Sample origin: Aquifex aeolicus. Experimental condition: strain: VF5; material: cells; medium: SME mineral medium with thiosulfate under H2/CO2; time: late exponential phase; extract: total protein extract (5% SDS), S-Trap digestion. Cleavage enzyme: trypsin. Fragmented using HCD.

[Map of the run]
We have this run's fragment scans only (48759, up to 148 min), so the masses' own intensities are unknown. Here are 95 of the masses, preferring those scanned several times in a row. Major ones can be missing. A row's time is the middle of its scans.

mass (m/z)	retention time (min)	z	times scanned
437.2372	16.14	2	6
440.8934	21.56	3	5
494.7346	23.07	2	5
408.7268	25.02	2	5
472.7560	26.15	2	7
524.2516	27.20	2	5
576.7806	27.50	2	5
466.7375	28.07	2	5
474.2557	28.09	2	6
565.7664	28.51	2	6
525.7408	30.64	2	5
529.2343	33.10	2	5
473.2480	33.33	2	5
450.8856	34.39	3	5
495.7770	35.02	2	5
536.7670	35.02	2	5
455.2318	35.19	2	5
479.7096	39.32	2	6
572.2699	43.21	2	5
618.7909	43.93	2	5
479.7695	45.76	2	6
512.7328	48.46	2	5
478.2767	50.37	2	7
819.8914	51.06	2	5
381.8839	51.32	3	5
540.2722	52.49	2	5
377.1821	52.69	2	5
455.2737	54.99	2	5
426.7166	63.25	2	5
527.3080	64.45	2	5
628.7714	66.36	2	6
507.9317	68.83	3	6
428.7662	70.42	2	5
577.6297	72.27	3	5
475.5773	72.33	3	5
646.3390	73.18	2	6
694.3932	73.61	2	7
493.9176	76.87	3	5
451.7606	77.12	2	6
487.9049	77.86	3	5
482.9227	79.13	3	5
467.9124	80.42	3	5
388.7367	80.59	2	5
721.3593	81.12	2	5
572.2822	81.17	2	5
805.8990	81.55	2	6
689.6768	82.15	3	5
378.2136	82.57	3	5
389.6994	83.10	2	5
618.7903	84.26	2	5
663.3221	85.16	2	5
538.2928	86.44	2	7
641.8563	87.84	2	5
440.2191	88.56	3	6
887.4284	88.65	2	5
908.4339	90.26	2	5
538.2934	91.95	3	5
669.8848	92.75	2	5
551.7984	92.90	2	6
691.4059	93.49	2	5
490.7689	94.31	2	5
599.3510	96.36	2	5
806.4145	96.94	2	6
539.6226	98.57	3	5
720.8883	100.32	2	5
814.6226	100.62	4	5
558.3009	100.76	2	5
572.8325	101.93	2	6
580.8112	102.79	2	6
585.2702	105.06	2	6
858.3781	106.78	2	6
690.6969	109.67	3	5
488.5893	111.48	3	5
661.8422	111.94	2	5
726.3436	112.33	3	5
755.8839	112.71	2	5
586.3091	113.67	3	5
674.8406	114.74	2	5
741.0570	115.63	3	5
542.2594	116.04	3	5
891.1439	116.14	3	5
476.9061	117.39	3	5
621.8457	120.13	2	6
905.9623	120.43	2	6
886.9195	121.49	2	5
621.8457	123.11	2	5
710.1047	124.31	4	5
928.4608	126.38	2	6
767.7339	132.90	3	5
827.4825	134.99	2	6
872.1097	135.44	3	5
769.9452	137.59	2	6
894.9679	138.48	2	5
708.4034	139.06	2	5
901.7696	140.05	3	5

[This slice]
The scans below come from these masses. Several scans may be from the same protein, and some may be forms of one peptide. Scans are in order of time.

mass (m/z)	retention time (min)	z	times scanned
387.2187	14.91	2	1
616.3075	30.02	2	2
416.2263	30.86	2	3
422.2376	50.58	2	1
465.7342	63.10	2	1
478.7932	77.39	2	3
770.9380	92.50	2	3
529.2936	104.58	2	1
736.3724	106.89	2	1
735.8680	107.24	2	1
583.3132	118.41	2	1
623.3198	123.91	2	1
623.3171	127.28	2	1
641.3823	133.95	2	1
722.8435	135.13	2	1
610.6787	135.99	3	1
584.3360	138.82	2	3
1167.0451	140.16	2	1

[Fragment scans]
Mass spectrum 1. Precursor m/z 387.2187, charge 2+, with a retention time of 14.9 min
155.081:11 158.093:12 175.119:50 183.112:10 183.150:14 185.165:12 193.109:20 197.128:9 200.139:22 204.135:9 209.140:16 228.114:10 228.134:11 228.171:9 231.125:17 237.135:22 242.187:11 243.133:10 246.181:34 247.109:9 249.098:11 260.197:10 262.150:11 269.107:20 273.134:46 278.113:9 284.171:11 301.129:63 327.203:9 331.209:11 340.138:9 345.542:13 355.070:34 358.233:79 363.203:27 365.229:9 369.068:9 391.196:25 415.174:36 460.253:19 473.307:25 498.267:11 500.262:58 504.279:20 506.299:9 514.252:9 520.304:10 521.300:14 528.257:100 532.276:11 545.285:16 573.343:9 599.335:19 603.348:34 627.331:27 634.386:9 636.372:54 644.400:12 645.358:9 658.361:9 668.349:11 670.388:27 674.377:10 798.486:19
Candidate peptides:
1) HYGGIVK | 0.99
Source protein: CRISPR associated protein Cas6 C-terminal domain-containing protein (aq_383, O66704)
Ion assignments:
246.181 y2+ +VK
473.307 y5+ +GGI
636.372 y6+ +Y
301.129 b2+ +HY
415.174 b4+ +GG
528.257 b5+ +I
627.331 b6+ +V
228.171 y2-H2O+
340.138 b3-H2O+
273.134 a2+
500.262 a5+
599.335 a6+
228.134 internal GGI
278.113 internal YGG
327.203 internal GGIV
391.196 internal YGGI

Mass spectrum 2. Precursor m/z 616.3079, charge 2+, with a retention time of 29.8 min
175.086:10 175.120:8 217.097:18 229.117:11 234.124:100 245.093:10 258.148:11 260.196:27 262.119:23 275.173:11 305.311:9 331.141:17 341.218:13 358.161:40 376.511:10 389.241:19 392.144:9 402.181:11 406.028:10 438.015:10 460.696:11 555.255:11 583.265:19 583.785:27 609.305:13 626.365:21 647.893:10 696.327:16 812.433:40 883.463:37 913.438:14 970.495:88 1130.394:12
Candidate peptides:
1) NFSAGETHIQK | 0.99
Source protein: CRISPR-associated protein Cmr3 (aq_386, O66707)
Ion assignments:
275.173 y2+ +QK
626.365 y5+ +THI
812.433 y7+ +GE
883.463 y8+ +A
970.495 y9+ +S
262.119 b2+ +NF
258.148 y2-NH3+
245.093 b2-NH3+
331.141 b3-H2O+
402.181 b4-H2O+
234.124 a2+

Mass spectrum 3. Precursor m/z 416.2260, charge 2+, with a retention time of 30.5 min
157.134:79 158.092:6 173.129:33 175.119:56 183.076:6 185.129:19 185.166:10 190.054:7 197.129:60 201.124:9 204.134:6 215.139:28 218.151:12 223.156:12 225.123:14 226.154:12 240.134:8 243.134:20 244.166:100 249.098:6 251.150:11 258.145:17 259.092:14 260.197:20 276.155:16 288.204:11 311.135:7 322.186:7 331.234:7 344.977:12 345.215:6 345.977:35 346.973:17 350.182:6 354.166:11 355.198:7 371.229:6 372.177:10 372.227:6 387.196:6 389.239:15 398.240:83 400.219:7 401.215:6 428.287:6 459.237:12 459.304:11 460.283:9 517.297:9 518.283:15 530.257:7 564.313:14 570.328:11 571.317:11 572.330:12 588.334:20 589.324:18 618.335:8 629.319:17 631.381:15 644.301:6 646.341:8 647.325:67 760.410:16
Candidate peptides:
1) ALEEIEK | 0.90
Source protein: Isoleucine--tRNA ligase (ileS, O66651)
Ion assignments:
276.155 y2+ +EK
389.239 y3+ +I
518.283 y4+ +E
647.325 y5+ +E
760.410 y6+ +L
185.129 b2+ +AL
258.145 y2-H2O+
371.229 y3-H2O+
629.319 y5-H2O+
157.134 a2+
354.166 internal LEE-H2O
372.177 internal LEE

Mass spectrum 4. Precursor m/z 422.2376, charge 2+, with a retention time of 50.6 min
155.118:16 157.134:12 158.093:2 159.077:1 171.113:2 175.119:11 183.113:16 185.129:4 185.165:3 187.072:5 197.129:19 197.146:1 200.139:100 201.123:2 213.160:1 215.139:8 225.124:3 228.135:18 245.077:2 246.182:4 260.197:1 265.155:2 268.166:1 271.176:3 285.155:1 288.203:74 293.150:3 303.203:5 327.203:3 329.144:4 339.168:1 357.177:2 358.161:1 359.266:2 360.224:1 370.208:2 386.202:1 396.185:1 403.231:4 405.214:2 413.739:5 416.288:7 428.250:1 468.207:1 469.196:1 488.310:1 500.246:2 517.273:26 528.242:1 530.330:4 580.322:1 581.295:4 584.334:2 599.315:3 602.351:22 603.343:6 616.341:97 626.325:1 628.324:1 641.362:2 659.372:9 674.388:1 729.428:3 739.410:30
Candidate peptides: no peptide assigned

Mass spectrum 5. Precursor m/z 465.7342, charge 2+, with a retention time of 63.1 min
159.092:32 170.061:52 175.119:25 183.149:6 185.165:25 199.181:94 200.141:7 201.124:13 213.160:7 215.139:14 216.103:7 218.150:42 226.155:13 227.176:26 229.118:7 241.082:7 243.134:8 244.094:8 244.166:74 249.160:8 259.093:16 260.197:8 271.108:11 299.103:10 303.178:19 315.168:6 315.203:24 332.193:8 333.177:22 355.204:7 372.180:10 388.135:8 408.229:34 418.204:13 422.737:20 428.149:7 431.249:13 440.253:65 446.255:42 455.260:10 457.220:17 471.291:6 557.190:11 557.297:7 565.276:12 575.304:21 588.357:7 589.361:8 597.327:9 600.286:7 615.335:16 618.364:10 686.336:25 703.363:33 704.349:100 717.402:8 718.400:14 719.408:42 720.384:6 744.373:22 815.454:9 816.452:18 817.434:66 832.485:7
Candidate peptides:
1) WEEEIPK | 0.90
Source protein: Molybdopterin-guainine dinucleotide biosynthesis protein B (mobB, O67345)
Ion assignments:
244.166 y2+ +PK
615.335 y5+ +EEI
744.373 y6+ +E
226.155 y2-H2O+
597.327 y5-H2O+
457.220 precursor-NH3++
159.092 imm. W

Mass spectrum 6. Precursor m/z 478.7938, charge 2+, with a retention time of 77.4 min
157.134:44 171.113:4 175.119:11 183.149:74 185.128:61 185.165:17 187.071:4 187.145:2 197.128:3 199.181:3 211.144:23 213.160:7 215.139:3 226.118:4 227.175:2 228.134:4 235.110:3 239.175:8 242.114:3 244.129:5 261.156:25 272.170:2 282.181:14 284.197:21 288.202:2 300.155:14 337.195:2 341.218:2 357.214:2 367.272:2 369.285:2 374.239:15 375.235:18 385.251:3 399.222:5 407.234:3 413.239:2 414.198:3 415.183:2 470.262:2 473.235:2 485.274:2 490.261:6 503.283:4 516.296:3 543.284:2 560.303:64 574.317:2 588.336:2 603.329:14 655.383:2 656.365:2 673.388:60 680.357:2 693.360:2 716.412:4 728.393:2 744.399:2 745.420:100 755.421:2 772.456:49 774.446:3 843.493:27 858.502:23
Candidate peptides:
1) LAVLGEINK | 0.99
Source protein: CRISPR-associated protein Cmr3 (aq_386, O66707)
Ion assignments:
261.156 y2+ +NK
374.239 y3+ +I
503.283 y4+ +E
560.303 y5+ +G
673.388 y6+ +L
337.195 y6++
772.456 y7+ +V
843.493 y8+ +A
185.128 b2+ +LA
284.197 b3+ +V
244.129 y2-NH3+
357.214 y3-NH3+
485.274 y4-H2O+
655.383 y6-H2O+
656.365 y6-NH3+
157.134 a2+
171.113 internal AV
185.165 internal VL-CO
187.071 internal GE
213.160 internal VL
228.134 internal IN
300.155 internal LGE
341.218 internal AVLG
399.222 internal VLGE
413.239 internal LGEI
414.198 internal GEIN

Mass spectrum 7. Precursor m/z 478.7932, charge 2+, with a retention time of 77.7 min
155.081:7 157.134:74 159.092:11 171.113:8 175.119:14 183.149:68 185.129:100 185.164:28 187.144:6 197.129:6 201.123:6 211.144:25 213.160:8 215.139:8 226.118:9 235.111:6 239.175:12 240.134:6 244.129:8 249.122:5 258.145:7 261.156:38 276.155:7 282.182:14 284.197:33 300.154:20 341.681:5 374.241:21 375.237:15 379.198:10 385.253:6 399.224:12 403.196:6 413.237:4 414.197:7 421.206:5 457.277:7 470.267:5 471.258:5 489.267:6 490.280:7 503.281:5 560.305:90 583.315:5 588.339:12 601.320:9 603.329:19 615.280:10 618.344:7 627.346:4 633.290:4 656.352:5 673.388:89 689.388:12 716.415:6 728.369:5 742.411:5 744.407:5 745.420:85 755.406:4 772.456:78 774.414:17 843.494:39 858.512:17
The same precursor as scan 6 and at about the same time. The peaks in common include scan 6's b3+, y2+, y3+, y4+, y5+, y6+, y7+ and y8+.
Candidate peptides:
1) LAVLGEINK | 0.99
Source protein: CRISPR-associated protein Cmr3 (aq_386, O66707)
Ion assignments:
261.156 y2+ +NK
374.241 y3+ +I
503.281 y4+ +E
560.305 y5+ +G
673.388 y6+ +L
772.456 y7+ +V
843.494 y8+ +A
185.129 b2+ +LA
284.197 b3+ +V
244.129 y2-NH3+
157.134 a2+
171.113 internal AV
185.164 internal VL-CO
213.160 internal VL
300.154 internal LGE
399.224 internal VLGE
413.237 internal LGEI
414.197 internal GEIN

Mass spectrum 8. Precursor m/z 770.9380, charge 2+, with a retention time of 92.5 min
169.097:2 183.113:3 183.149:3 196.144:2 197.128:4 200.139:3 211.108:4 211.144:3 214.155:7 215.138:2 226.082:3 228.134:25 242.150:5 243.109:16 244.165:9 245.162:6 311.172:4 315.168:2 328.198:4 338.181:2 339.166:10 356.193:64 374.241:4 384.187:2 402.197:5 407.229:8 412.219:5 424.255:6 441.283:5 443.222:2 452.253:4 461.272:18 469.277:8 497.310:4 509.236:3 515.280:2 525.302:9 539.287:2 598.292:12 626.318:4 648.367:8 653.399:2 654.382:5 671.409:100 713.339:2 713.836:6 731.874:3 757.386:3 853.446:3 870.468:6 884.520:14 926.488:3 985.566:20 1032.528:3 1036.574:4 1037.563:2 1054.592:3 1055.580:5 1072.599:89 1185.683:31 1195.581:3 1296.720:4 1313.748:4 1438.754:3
Candidate peptides:
1) LNQISTNVPISNIK | 0.99
Source protein: CRISPR-associated protein Cmr3 (aq_386, O66707)
Ion assignments:
374.241 y3+ +NIK
461.272 y4+ +S
671.409 y6+ +PI
884.520 y8+ +NV
985.566 y9+ +T
1072.599 y10+ +S
1185.683 y11+ +I
1313.748 y12+ +Q
228.134 b2+ +LN
356.193 b3+ +Q
469.277 b4+ +I
870.468 b8+
653.399 y6-H2O+
654.382 y6-NH3+
1054.592 y10-H2O+
1055.580 y10-NH3+
1296.720 y12-NH3+
648.367 y12-H2O++
211.108 b2-NH3+
338.181 b3-H2O+
339.166 b3-NH3+
452.253 b4-NH3+
539.287 b5-NH3+
853.446 b8-NH3+
200.139 a2+
328.198 a3+
441.283 a4+
183.149 internal PI-CO
197.128 internal VP
211.144 internal PI
214.155 internal QI-CO
242.150 internal QI
243.109 internal NQ
311.172 internal NVP
315.168 internal TNV
402.197 internal STNV
412.219 internal TNVP
424.255 internal NVPI
443.222 internal NQIS
525.302 internal PISNI

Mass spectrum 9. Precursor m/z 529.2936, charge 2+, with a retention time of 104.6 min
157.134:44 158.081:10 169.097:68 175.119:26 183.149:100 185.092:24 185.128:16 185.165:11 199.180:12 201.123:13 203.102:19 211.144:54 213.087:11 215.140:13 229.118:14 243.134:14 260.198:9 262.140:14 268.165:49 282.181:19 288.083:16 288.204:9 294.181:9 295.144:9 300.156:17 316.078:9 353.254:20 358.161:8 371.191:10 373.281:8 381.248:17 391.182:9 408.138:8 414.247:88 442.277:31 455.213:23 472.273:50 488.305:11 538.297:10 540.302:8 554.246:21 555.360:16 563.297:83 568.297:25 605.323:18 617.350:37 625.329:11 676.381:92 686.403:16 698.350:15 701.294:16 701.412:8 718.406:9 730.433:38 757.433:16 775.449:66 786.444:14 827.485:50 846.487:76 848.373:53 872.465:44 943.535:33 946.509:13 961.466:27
Candidate peptides:
1) ETPLEDIIK | 0.99
Source protein: Molybdopterin-guainine dinucleotide biosynthesis protein B (mobB, O67345)
Ion assignments:
260.198 y2+ +IK
373.281 y3+ +I
488.305 y4+ +D
617.350 y5+ +E
730.433 y6+ +L
827.485 y7+ +P
414.247 y7++
213.087 b2-H2O+
203.102 a2+
300.156 a3+
Looks chimeric with: IPAVLGVMTR, 2+, precursor 528.82. Ions: y1+ 175.119, b2+ 211.144, b3+ 282.181, b4+ 381.248, y5+ 563.297, y6+ 676.381, y7+ 775.449, y8+ 846.487, y9+ 943.535

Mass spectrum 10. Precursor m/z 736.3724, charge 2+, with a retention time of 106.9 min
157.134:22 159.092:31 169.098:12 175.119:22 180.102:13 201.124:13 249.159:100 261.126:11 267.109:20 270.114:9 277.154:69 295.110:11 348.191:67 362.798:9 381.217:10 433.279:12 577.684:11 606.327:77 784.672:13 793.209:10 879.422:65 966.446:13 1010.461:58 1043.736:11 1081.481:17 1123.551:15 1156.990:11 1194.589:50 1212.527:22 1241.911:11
Candidate peptides:
1) YIAIMGSEPQFSK via the M+1 peak | 0.99
Source protein: CRISPR associated protein Cas6 C-terminal domain-containing protein (aq_383, O66704)
Ion assignments:
381.217 y3+ +FSK
606.327 y5+ +PQ
879.422 y8+ +GSE
1010.461 y9+ +M
1123.551 y10+ +I
1194.589 y11+ +A
277.154 b2+ +YI
348.191 b3+ +A
249.159 a2+

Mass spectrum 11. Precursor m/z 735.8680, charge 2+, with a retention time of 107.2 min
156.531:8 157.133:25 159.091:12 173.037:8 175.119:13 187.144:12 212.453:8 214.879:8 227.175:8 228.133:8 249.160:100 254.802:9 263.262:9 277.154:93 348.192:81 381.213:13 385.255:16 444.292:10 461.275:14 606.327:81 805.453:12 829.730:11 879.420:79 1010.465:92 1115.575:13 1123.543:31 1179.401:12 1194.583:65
Candidate peptides:
1) YIAIMGSEPQFSK | 0.99
Source protein: CRISPR associated protein Cas6 C-terminal domain-containing protein (aq_383, O66704)
Ion assignments:
381.213 y3+ +FSK
606.327 y5+ +PQ
879.420 y8+ +GSE
1010.465 y9+ +M
1123.543 y10+ +I
1194.583 y11+ +A
277.154 b2+ +YI
348.192 b3+ +A
461.275 b4+ +I
249.160 a2+

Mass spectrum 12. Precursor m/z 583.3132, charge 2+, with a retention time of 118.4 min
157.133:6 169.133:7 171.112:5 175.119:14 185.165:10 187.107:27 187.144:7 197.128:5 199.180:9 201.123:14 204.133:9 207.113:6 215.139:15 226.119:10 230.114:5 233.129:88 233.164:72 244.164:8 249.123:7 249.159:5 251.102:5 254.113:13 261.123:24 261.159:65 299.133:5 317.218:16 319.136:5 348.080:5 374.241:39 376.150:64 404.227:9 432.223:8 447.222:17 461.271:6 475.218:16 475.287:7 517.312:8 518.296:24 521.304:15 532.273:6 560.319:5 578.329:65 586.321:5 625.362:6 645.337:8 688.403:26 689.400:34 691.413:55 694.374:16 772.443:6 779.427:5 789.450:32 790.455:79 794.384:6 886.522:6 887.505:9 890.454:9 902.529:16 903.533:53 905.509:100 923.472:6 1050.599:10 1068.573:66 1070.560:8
Candidate peptides:
1) PYDVIGFGGLK | 0.90
Source protein: CRISPR-associated protein Cmr3 (aq_386, O66707)
Ion assignments:
317.218 y3+ +GLK
374.241 y4+ +G
521.304 y5+ +F
261.159 y5++
578.329 y6+ +G
691.413 y7+ +I
905.509 y9+ +DV
1068.573 y10+ +Y
261.123 b2+ +PY
376.150 b3+ +D
475.218 b4+ +V
887.505 y9-H2O+
233.129 a2+
447.222 a4+
171.112 internal IG

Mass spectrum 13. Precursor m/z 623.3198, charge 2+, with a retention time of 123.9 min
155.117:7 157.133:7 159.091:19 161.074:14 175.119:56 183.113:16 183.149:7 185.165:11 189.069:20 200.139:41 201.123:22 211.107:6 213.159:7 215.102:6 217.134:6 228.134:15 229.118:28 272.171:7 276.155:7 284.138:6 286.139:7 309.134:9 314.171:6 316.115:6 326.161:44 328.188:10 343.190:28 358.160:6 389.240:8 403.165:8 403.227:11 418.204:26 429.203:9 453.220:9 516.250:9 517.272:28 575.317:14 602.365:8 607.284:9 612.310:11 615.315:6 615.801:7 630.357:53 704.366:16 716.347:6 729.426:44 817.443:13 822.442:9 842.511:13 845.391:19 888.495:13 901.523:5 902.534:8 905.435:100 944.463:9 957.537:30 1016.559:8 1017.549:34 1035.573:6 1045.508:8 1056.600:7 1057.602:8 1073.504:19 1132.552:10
Candidate peptides:
1) LDEAIEWLEK | 0.99
Source protein: Uncharacterized protein (aq_2197, O67941)
Ion assignments:
276.155 y2+ +EK
389.240 y3+ +L
575.317 y4+ +W
704.366 y5+ +E
817.443 y6+ +I
1132.552 y9+ +DEA
229.118 b2+ +LD
358.160 b3+ +E
429.203 b4+ +A
211.107 b2-H2O+
201.123 a2+
159.091 imm. W

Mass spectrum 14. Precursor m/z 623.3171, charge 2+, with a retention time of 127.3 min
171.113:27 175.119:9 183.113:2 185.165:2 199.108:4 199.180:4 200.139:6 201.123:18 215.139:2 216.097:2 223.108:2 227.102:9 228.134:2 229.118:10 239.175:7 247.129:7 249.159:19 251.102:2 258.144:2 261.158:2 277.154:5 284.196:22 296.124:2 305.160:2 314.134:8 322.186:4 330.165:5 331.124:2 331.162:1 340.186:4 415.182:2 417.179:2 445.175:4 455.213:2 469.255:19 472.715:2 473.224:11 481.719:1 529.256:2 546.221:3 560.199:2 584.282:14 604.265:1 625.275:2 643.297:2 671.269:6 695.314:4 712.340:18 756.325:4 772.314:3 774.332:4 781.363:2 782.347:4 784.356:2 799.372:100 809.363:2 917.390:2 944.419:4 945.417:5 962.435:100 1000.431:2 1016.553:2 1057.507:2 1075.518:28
Candidate peptides:
1) GLLYSQDFFR | 0.99
Source protein: CRISPR-associated protein Cmr3 (aq_386, O66707)
Ion assignments:
175.119 y1+ +R
322.186 y2+ +F
469.255 y3+ +F
584.282 y4+ +D
712.340 y5+ +Q
799.372 y6+ +S
962.435 y7+ +Y
481.719 y7++
1075.518 y8+ +L
171.113 b2+ +GL
284.196 b3+ +L
305.160 y2-NH3+
695.314 y5-NH3+
781.363 y6-H2O+
782.347 y6-NH3+
944.419 y7-H2O+
945.417 y7-NH3+
472.715 y7-H2O++
1057.507 y8-H2O+
529.256 y8-H2O++
216.097 internal SQ
223.108 internal YS-CO
249.159 internal LY-CO
251.102 internal YS
277.154 internal LY
331.124 internal SQD
Looks chimeric with: DITPTDMPELD, 2+, precursor 623.78. Ions: b2+ 229.118, y2+ 247.129, b3+ 330.165, y4+ 473.224, y5+ 604.265, b6+ 643.297, b7+ 774.332, y8+ 917.390, b9+ 1000.431

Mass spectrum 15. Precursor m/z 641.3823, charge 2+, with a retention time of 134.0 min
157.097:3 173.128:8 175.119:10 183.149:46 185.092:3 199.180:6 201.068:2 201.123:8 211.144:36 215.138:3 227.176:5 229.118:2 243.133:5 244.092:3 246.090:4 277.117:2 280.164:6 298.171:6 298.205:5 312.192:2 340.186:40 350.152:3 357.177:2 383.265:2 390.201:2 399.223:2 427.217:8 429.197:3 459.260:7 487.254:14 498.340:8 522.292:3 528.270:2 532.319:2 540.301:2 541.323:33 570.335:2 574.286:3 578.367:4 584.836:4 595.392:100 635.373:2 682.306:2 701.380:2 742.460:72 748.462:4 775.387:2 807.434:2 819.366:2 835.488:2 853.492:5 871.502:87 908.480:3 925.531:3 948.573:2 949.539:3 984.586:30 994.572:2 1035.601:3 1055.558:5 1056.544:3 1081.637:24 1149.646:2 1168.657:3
Candidate peptides:
1) ISPLEFPPLIR | 0.99
Source protein: CRISPR-associated protein Cmr3 (aq_386, O66707)
Ion assignments:
175.119 y1+ +R
498.340 y4+ +PLI
595.392 y5+ +P
742.460 y6+ +F
871.502 y7+ +E
984.586 y8+ +L
1081.637 y9+ +P
541.323 y9++
1168.657 y10+ +S
584.836 y10++
201.123 b2+ +IS
298.171 b3+ +P
540.301 b5+ +LE
994.572 b9+
578.367 y5-NH3+
853.492 y7-H2O+
532.319 y9-H2O++
280.164 b3-H2O+
522.292 b5-H2O+
173.128 a2+
157.097 internal SP-CO
183.149 internal PL-CO
185.092 internal SP
199.180 internal LI-CO
211.144 internal PL
215.138 internal LE-CO
227.176 internal LI
243.133 internal LE
277.117 internal EF
340.186 internal PLE
390.201 internal LEF
427.217 internal SPLE
487.254 internal PLEF
Looks chimeric with: MNSSILLEVFK, 2+, precursor 640.85. Ions: b2+ 246.090, y5+ 635.373, y6+ 748.462, y8+ 948.573, y9+ 1035.601, y10+ 1149.646

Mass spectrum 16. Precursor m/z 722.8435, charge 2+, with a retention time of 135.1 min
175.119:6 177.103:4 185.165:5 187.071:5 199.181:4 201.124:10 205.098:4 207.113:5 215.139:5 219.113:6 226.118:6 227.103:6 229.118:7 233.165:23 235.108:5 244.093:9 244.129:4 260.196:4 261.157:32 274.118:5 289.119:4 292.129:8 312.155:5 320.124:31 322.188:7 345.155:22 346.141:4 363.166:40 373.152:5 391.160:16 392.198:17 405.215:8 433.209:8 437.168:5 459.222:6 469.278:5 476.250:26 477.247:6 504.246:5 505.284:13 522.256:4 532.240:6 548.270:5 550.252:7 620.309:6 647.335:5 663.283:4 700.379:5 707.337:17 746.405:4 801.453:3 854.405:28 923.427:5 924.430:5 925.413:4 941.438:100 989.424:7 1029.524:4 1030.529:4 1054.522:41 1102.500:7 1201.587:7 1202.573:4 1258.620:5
Candidate peptides:
1) AN[Deamidated]GFISFSDLMNK | 0.98
Source protein: CRISPR-associated protein Cmr3 (aq_386, O66707)
Ion assignments:
261.157 y2+ +NK
392.198 y3+ +M
505.284 y4+ +L
620.309 y5+ +D
707.337 y6+ +S
854.405 y7+ +F
941.438 y8+ +S
1054.522 y9+ +I
1201.587 y10+ +F
1258.620 y11+ +G
187.071 b2+ +AN[Deamidated]
244.093 b3+ +G
391.160 b4+ +F
504.246 b5+ +I
244.129 y2-NH3+
923.427 y8-H2O+
924.430 y8-NH3+
373.152 b4-H2O+
363.166 a4+
476.250 a5+
177.103 internal GF-CO
201.124 internal IS
205.098 internal GF
207.113 internal SF-CO
229.118 internal DL
235.108 internal SF
320.124 internal N[Deamidated]GF
405.215 internal GFIS
433.209 internal N[Deamidated]GFI
437.168 internal SFSD

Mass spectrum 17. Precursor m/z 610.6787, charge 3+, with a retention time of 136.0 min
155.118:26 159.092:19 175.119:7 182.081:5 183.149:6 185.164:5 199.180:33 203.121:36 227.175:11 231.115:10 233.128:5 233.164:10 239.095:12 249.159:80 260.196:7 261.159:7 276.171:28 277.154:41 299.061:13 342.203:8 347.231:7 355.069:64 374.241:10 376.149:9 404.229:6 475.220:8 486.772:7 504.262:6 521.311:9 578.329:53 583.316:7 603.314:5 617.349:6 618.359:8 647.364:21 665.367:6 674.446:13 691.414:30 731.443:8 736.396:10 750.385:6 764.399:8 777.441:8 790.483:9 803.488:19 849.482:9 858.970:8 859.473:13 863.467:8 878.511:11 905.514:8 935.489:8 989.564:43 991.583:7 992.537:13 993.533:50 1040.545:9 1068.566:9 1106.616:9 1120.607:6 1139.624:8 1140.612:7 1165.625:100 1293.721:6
Compared with scan 12, the neutral mass is about 664.40 Da heavier. Recurring here: scan 12's y4+, y5+, y5++, y6+, y7+, y9+ and y10+. Shifted by that mass: that scan's b3+ to 1040.545 (b8+ here), b4+ to 1139.624 (b9+ here).
Candidate peptides:
1) IYLFKPYDVIGFGGLK | 0.99
Source protein: CRISPR-associated protein Cmr3 (aq_386, O66707)
Ion assignments:
260.196 y2+ +LK
374.241 y4+ +GG
521.311 y5+ +F
261.159 y5++
578.329 y6+ +G
691.414 y7+ +I
790.483 y8+ +V
905.514 y9+ +D
1068.566 y10+ +Y
1165.625 y11+ +P
583.316 y11++
1293.721 y12+ +K
647.364 y12++
777.441 y14++ +LF
858.970 y15++ +Y
277.154 b2+ +IY
1040.545 b8+
1139.624 b9+ +V
249.159 a2+
276.171 internal FK
376.149 internal PYD
475.220 internal PYDV
859.473 y15++ isotope
Looks chimeric with: VMWETLLSIK, 2+, precursor 610.34. Ions: b2+ 231.115, y3+ 347.231, y6+ 674.446, y7+ 803.488, y8+ 989.564, y9+ 1120.607

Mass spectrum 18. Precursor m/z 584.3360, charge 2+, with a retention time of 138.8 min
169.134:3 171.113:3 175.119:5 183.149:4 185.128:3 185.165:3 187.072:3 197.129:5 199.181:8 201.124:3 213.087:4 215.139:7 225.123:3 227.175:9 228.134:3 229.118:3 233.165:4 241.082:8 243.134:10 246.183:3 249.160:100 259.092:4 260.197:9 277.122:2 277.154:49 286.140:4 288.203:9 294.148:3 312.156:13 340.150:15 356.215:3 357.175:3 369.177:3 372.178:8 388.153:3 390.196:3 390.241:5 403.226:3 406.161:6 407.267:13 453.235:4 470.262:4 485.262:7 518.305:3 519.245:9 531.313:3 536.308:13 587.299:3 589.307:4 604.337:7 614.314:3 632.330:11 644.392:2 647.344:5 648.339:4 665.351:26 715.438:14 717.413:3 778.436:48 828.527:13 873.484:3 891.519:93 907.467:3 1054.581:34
Candidate peptides:
1) IYLLEEFLK | 0.99
Source protein: CRISPR-associated protein Cmr3 (aq_386, O66707)
Ion assignments:
260.197 y2+ +LK
407.267 y3+ +F
536.308 y4+ +E
665.351 y5+ +E
778.436 y6+ +L
891.519 y7+ +L
1054.581 y8+ +Y
277.154 b2+ +IY
390.241 b3+ +L
647.344 y5-H2O+
249.160 a2+
199.181 internal LL-CO
215.139 internal LE-CO
225.123 internal LE-H2O
227.175 internal LL
241.082 internal EE-H2O
243.134 internal LE
259.092 internal EE
356.215 internal LLE
372.178 internal LEE
388.153 internal EEF-H2O
406.161 internal EEF
485.262 internal LLEE
519.245 internal LEEF

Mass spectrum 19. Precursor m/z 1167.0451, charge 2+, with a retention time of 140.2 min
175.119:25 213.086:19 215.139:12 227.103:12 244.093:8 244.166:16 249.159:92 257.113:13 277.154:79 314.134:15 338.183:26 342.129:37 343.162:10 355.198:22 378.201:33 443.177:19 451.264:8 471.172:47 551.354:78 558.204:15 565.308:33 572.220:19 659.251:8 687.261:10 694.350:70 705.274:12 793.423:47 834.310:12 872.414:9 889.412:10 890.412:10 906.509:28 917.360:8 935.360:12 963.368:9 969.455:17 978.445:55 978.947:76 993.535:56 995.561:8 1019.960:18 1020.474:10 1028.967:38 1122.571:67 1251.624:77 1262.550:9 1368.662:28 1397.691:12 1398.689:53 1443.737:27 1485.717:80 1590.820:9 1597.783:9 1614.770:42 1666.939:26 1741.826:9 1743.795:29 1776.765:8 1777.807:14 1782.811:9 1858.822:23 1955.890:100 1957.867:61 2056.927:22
Candidate peptides:
1) YITPDEESFEESLVENIYR | 0.99
Source protein: CRISPR associated protein Cas6 C-terminal domain-containing protein (aq_383, O66704)
Ion assignments:
175.119 y1+ +R
338.183 y2+ +Y
451.264 y3+ +I
565.308 y4+ +N
694.350 y5+ +E
793.423 y6+ +V
906.509 y7+ +L
993.535 y8+ +S
1122.571 y9+ +E
1251.624 y10+ +E
1398.689 y11+ +F
1485.717 y12+ +S
1614.770 y13+ +E
1743.795 y14+ +E
872.414 y14++
1858.822 y15+ +D
1955.890 y16+ +P
978.445 y16++
2056.927 y17+ +T
1028.967 y17++
277.154 b2+ +YI
378.201 b3+ +T
1019.960 y17-H2O++
249.159 a2+
213.086 internal PD
215.139 internal IT
244.093 internal EN
314.134 internal TPD
342.129 internal PDE
343.162 internal VEN
443.177 internal TPDE
471.172 internal PDEE
558.204 internal PDEES
705.274 internal PDEESF
978.947 y16++ isotope

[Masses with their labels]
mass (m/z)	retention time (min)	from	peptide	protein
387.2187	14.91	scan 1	HYGGIVK	CRISPR associated protein Cas6 C-terminal domain-containing protein (O66704)
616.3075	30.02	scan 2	NFSAGETHIQK	CRISPR-associated protein Cmr3 (O66707)
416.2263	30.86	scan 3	ALEEIEK	ileS
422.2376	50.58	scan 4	no label	-
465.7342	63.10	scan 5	WEEEIPK	mobB
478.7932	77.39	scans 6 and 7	LAVLGEINK	CRISPR-associated protein Cmr3 (O66707)
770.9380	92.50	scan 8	LNQISTNVPISNIK	CRISPR-associated protein Cmr3 (O66707)
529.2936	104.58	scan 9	ETPLEDIIK	mobB
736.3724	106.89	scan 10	YIAIMGSEPQFSK via the M+1 peak	CRISPR associated protein Cas6 C-terminal domain-containing protein (O66704)
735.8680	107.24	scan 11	YIAIMGSEPQFSK	CRISPR associated protein Cas6 C-terminal domain-containing protein (O66704)
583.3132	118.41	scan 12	PYDVIGFGGLK	CRISPR-associated protein Cmr3 (O66707)
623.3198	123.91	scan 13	LDEAIEWLEK	Uncharacterized protein (O67941)
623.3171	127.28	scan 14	GLLYSQDFFR	CRISPR-associated protein Cmr3 (O66707)
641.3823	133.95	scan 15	ISPLEFPPLIR	CRISPR-associated protein Cmr3 (O66707)
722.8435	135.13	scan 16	AN[Deamidated]GFISFSDLMNK	CRISPR-associated protein Cmr3 (O66707)
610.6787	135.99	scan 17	IYLFKPYDVIGFGGLK	CRISPR-associated protein Cmr3 (O66707)
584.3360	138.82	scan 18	IYLLEEFLK	CRISPR-associated protein Cmr3 (O66707)
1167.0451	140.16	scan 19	YITPDEESFEESLVENIYR	CRISPR associated protein Cas6 C-terminal domain-containing protein (O66704)

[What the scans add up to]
- Scans 1, 10, 11 and 19: 3 peptides of CRISPR associated protein Cas6 C-terminal domain-containing protein (aq_383, O66704). These scans cover residues 145-163, 165-177 and 192-198 of its 247 residues.
- Scans 2, 6, 7, 8, 12, 14, 15, 16, 17 and 18: 9 peptides of CRISPR-associated protein Cmr3 (aq_386, O66707). These scans cover residues 3-29, 78-88, 97-109, 119-127, 156-165, 172-180 and 295-308 of its 325 residues.
- Scans 5 and 9: 2 peptides of Molybdopterin-guainine dinucleotide biosynthesis protein B (mobB, O67345). These scans cover residues 101-107 and 125-133 of its 142 residues.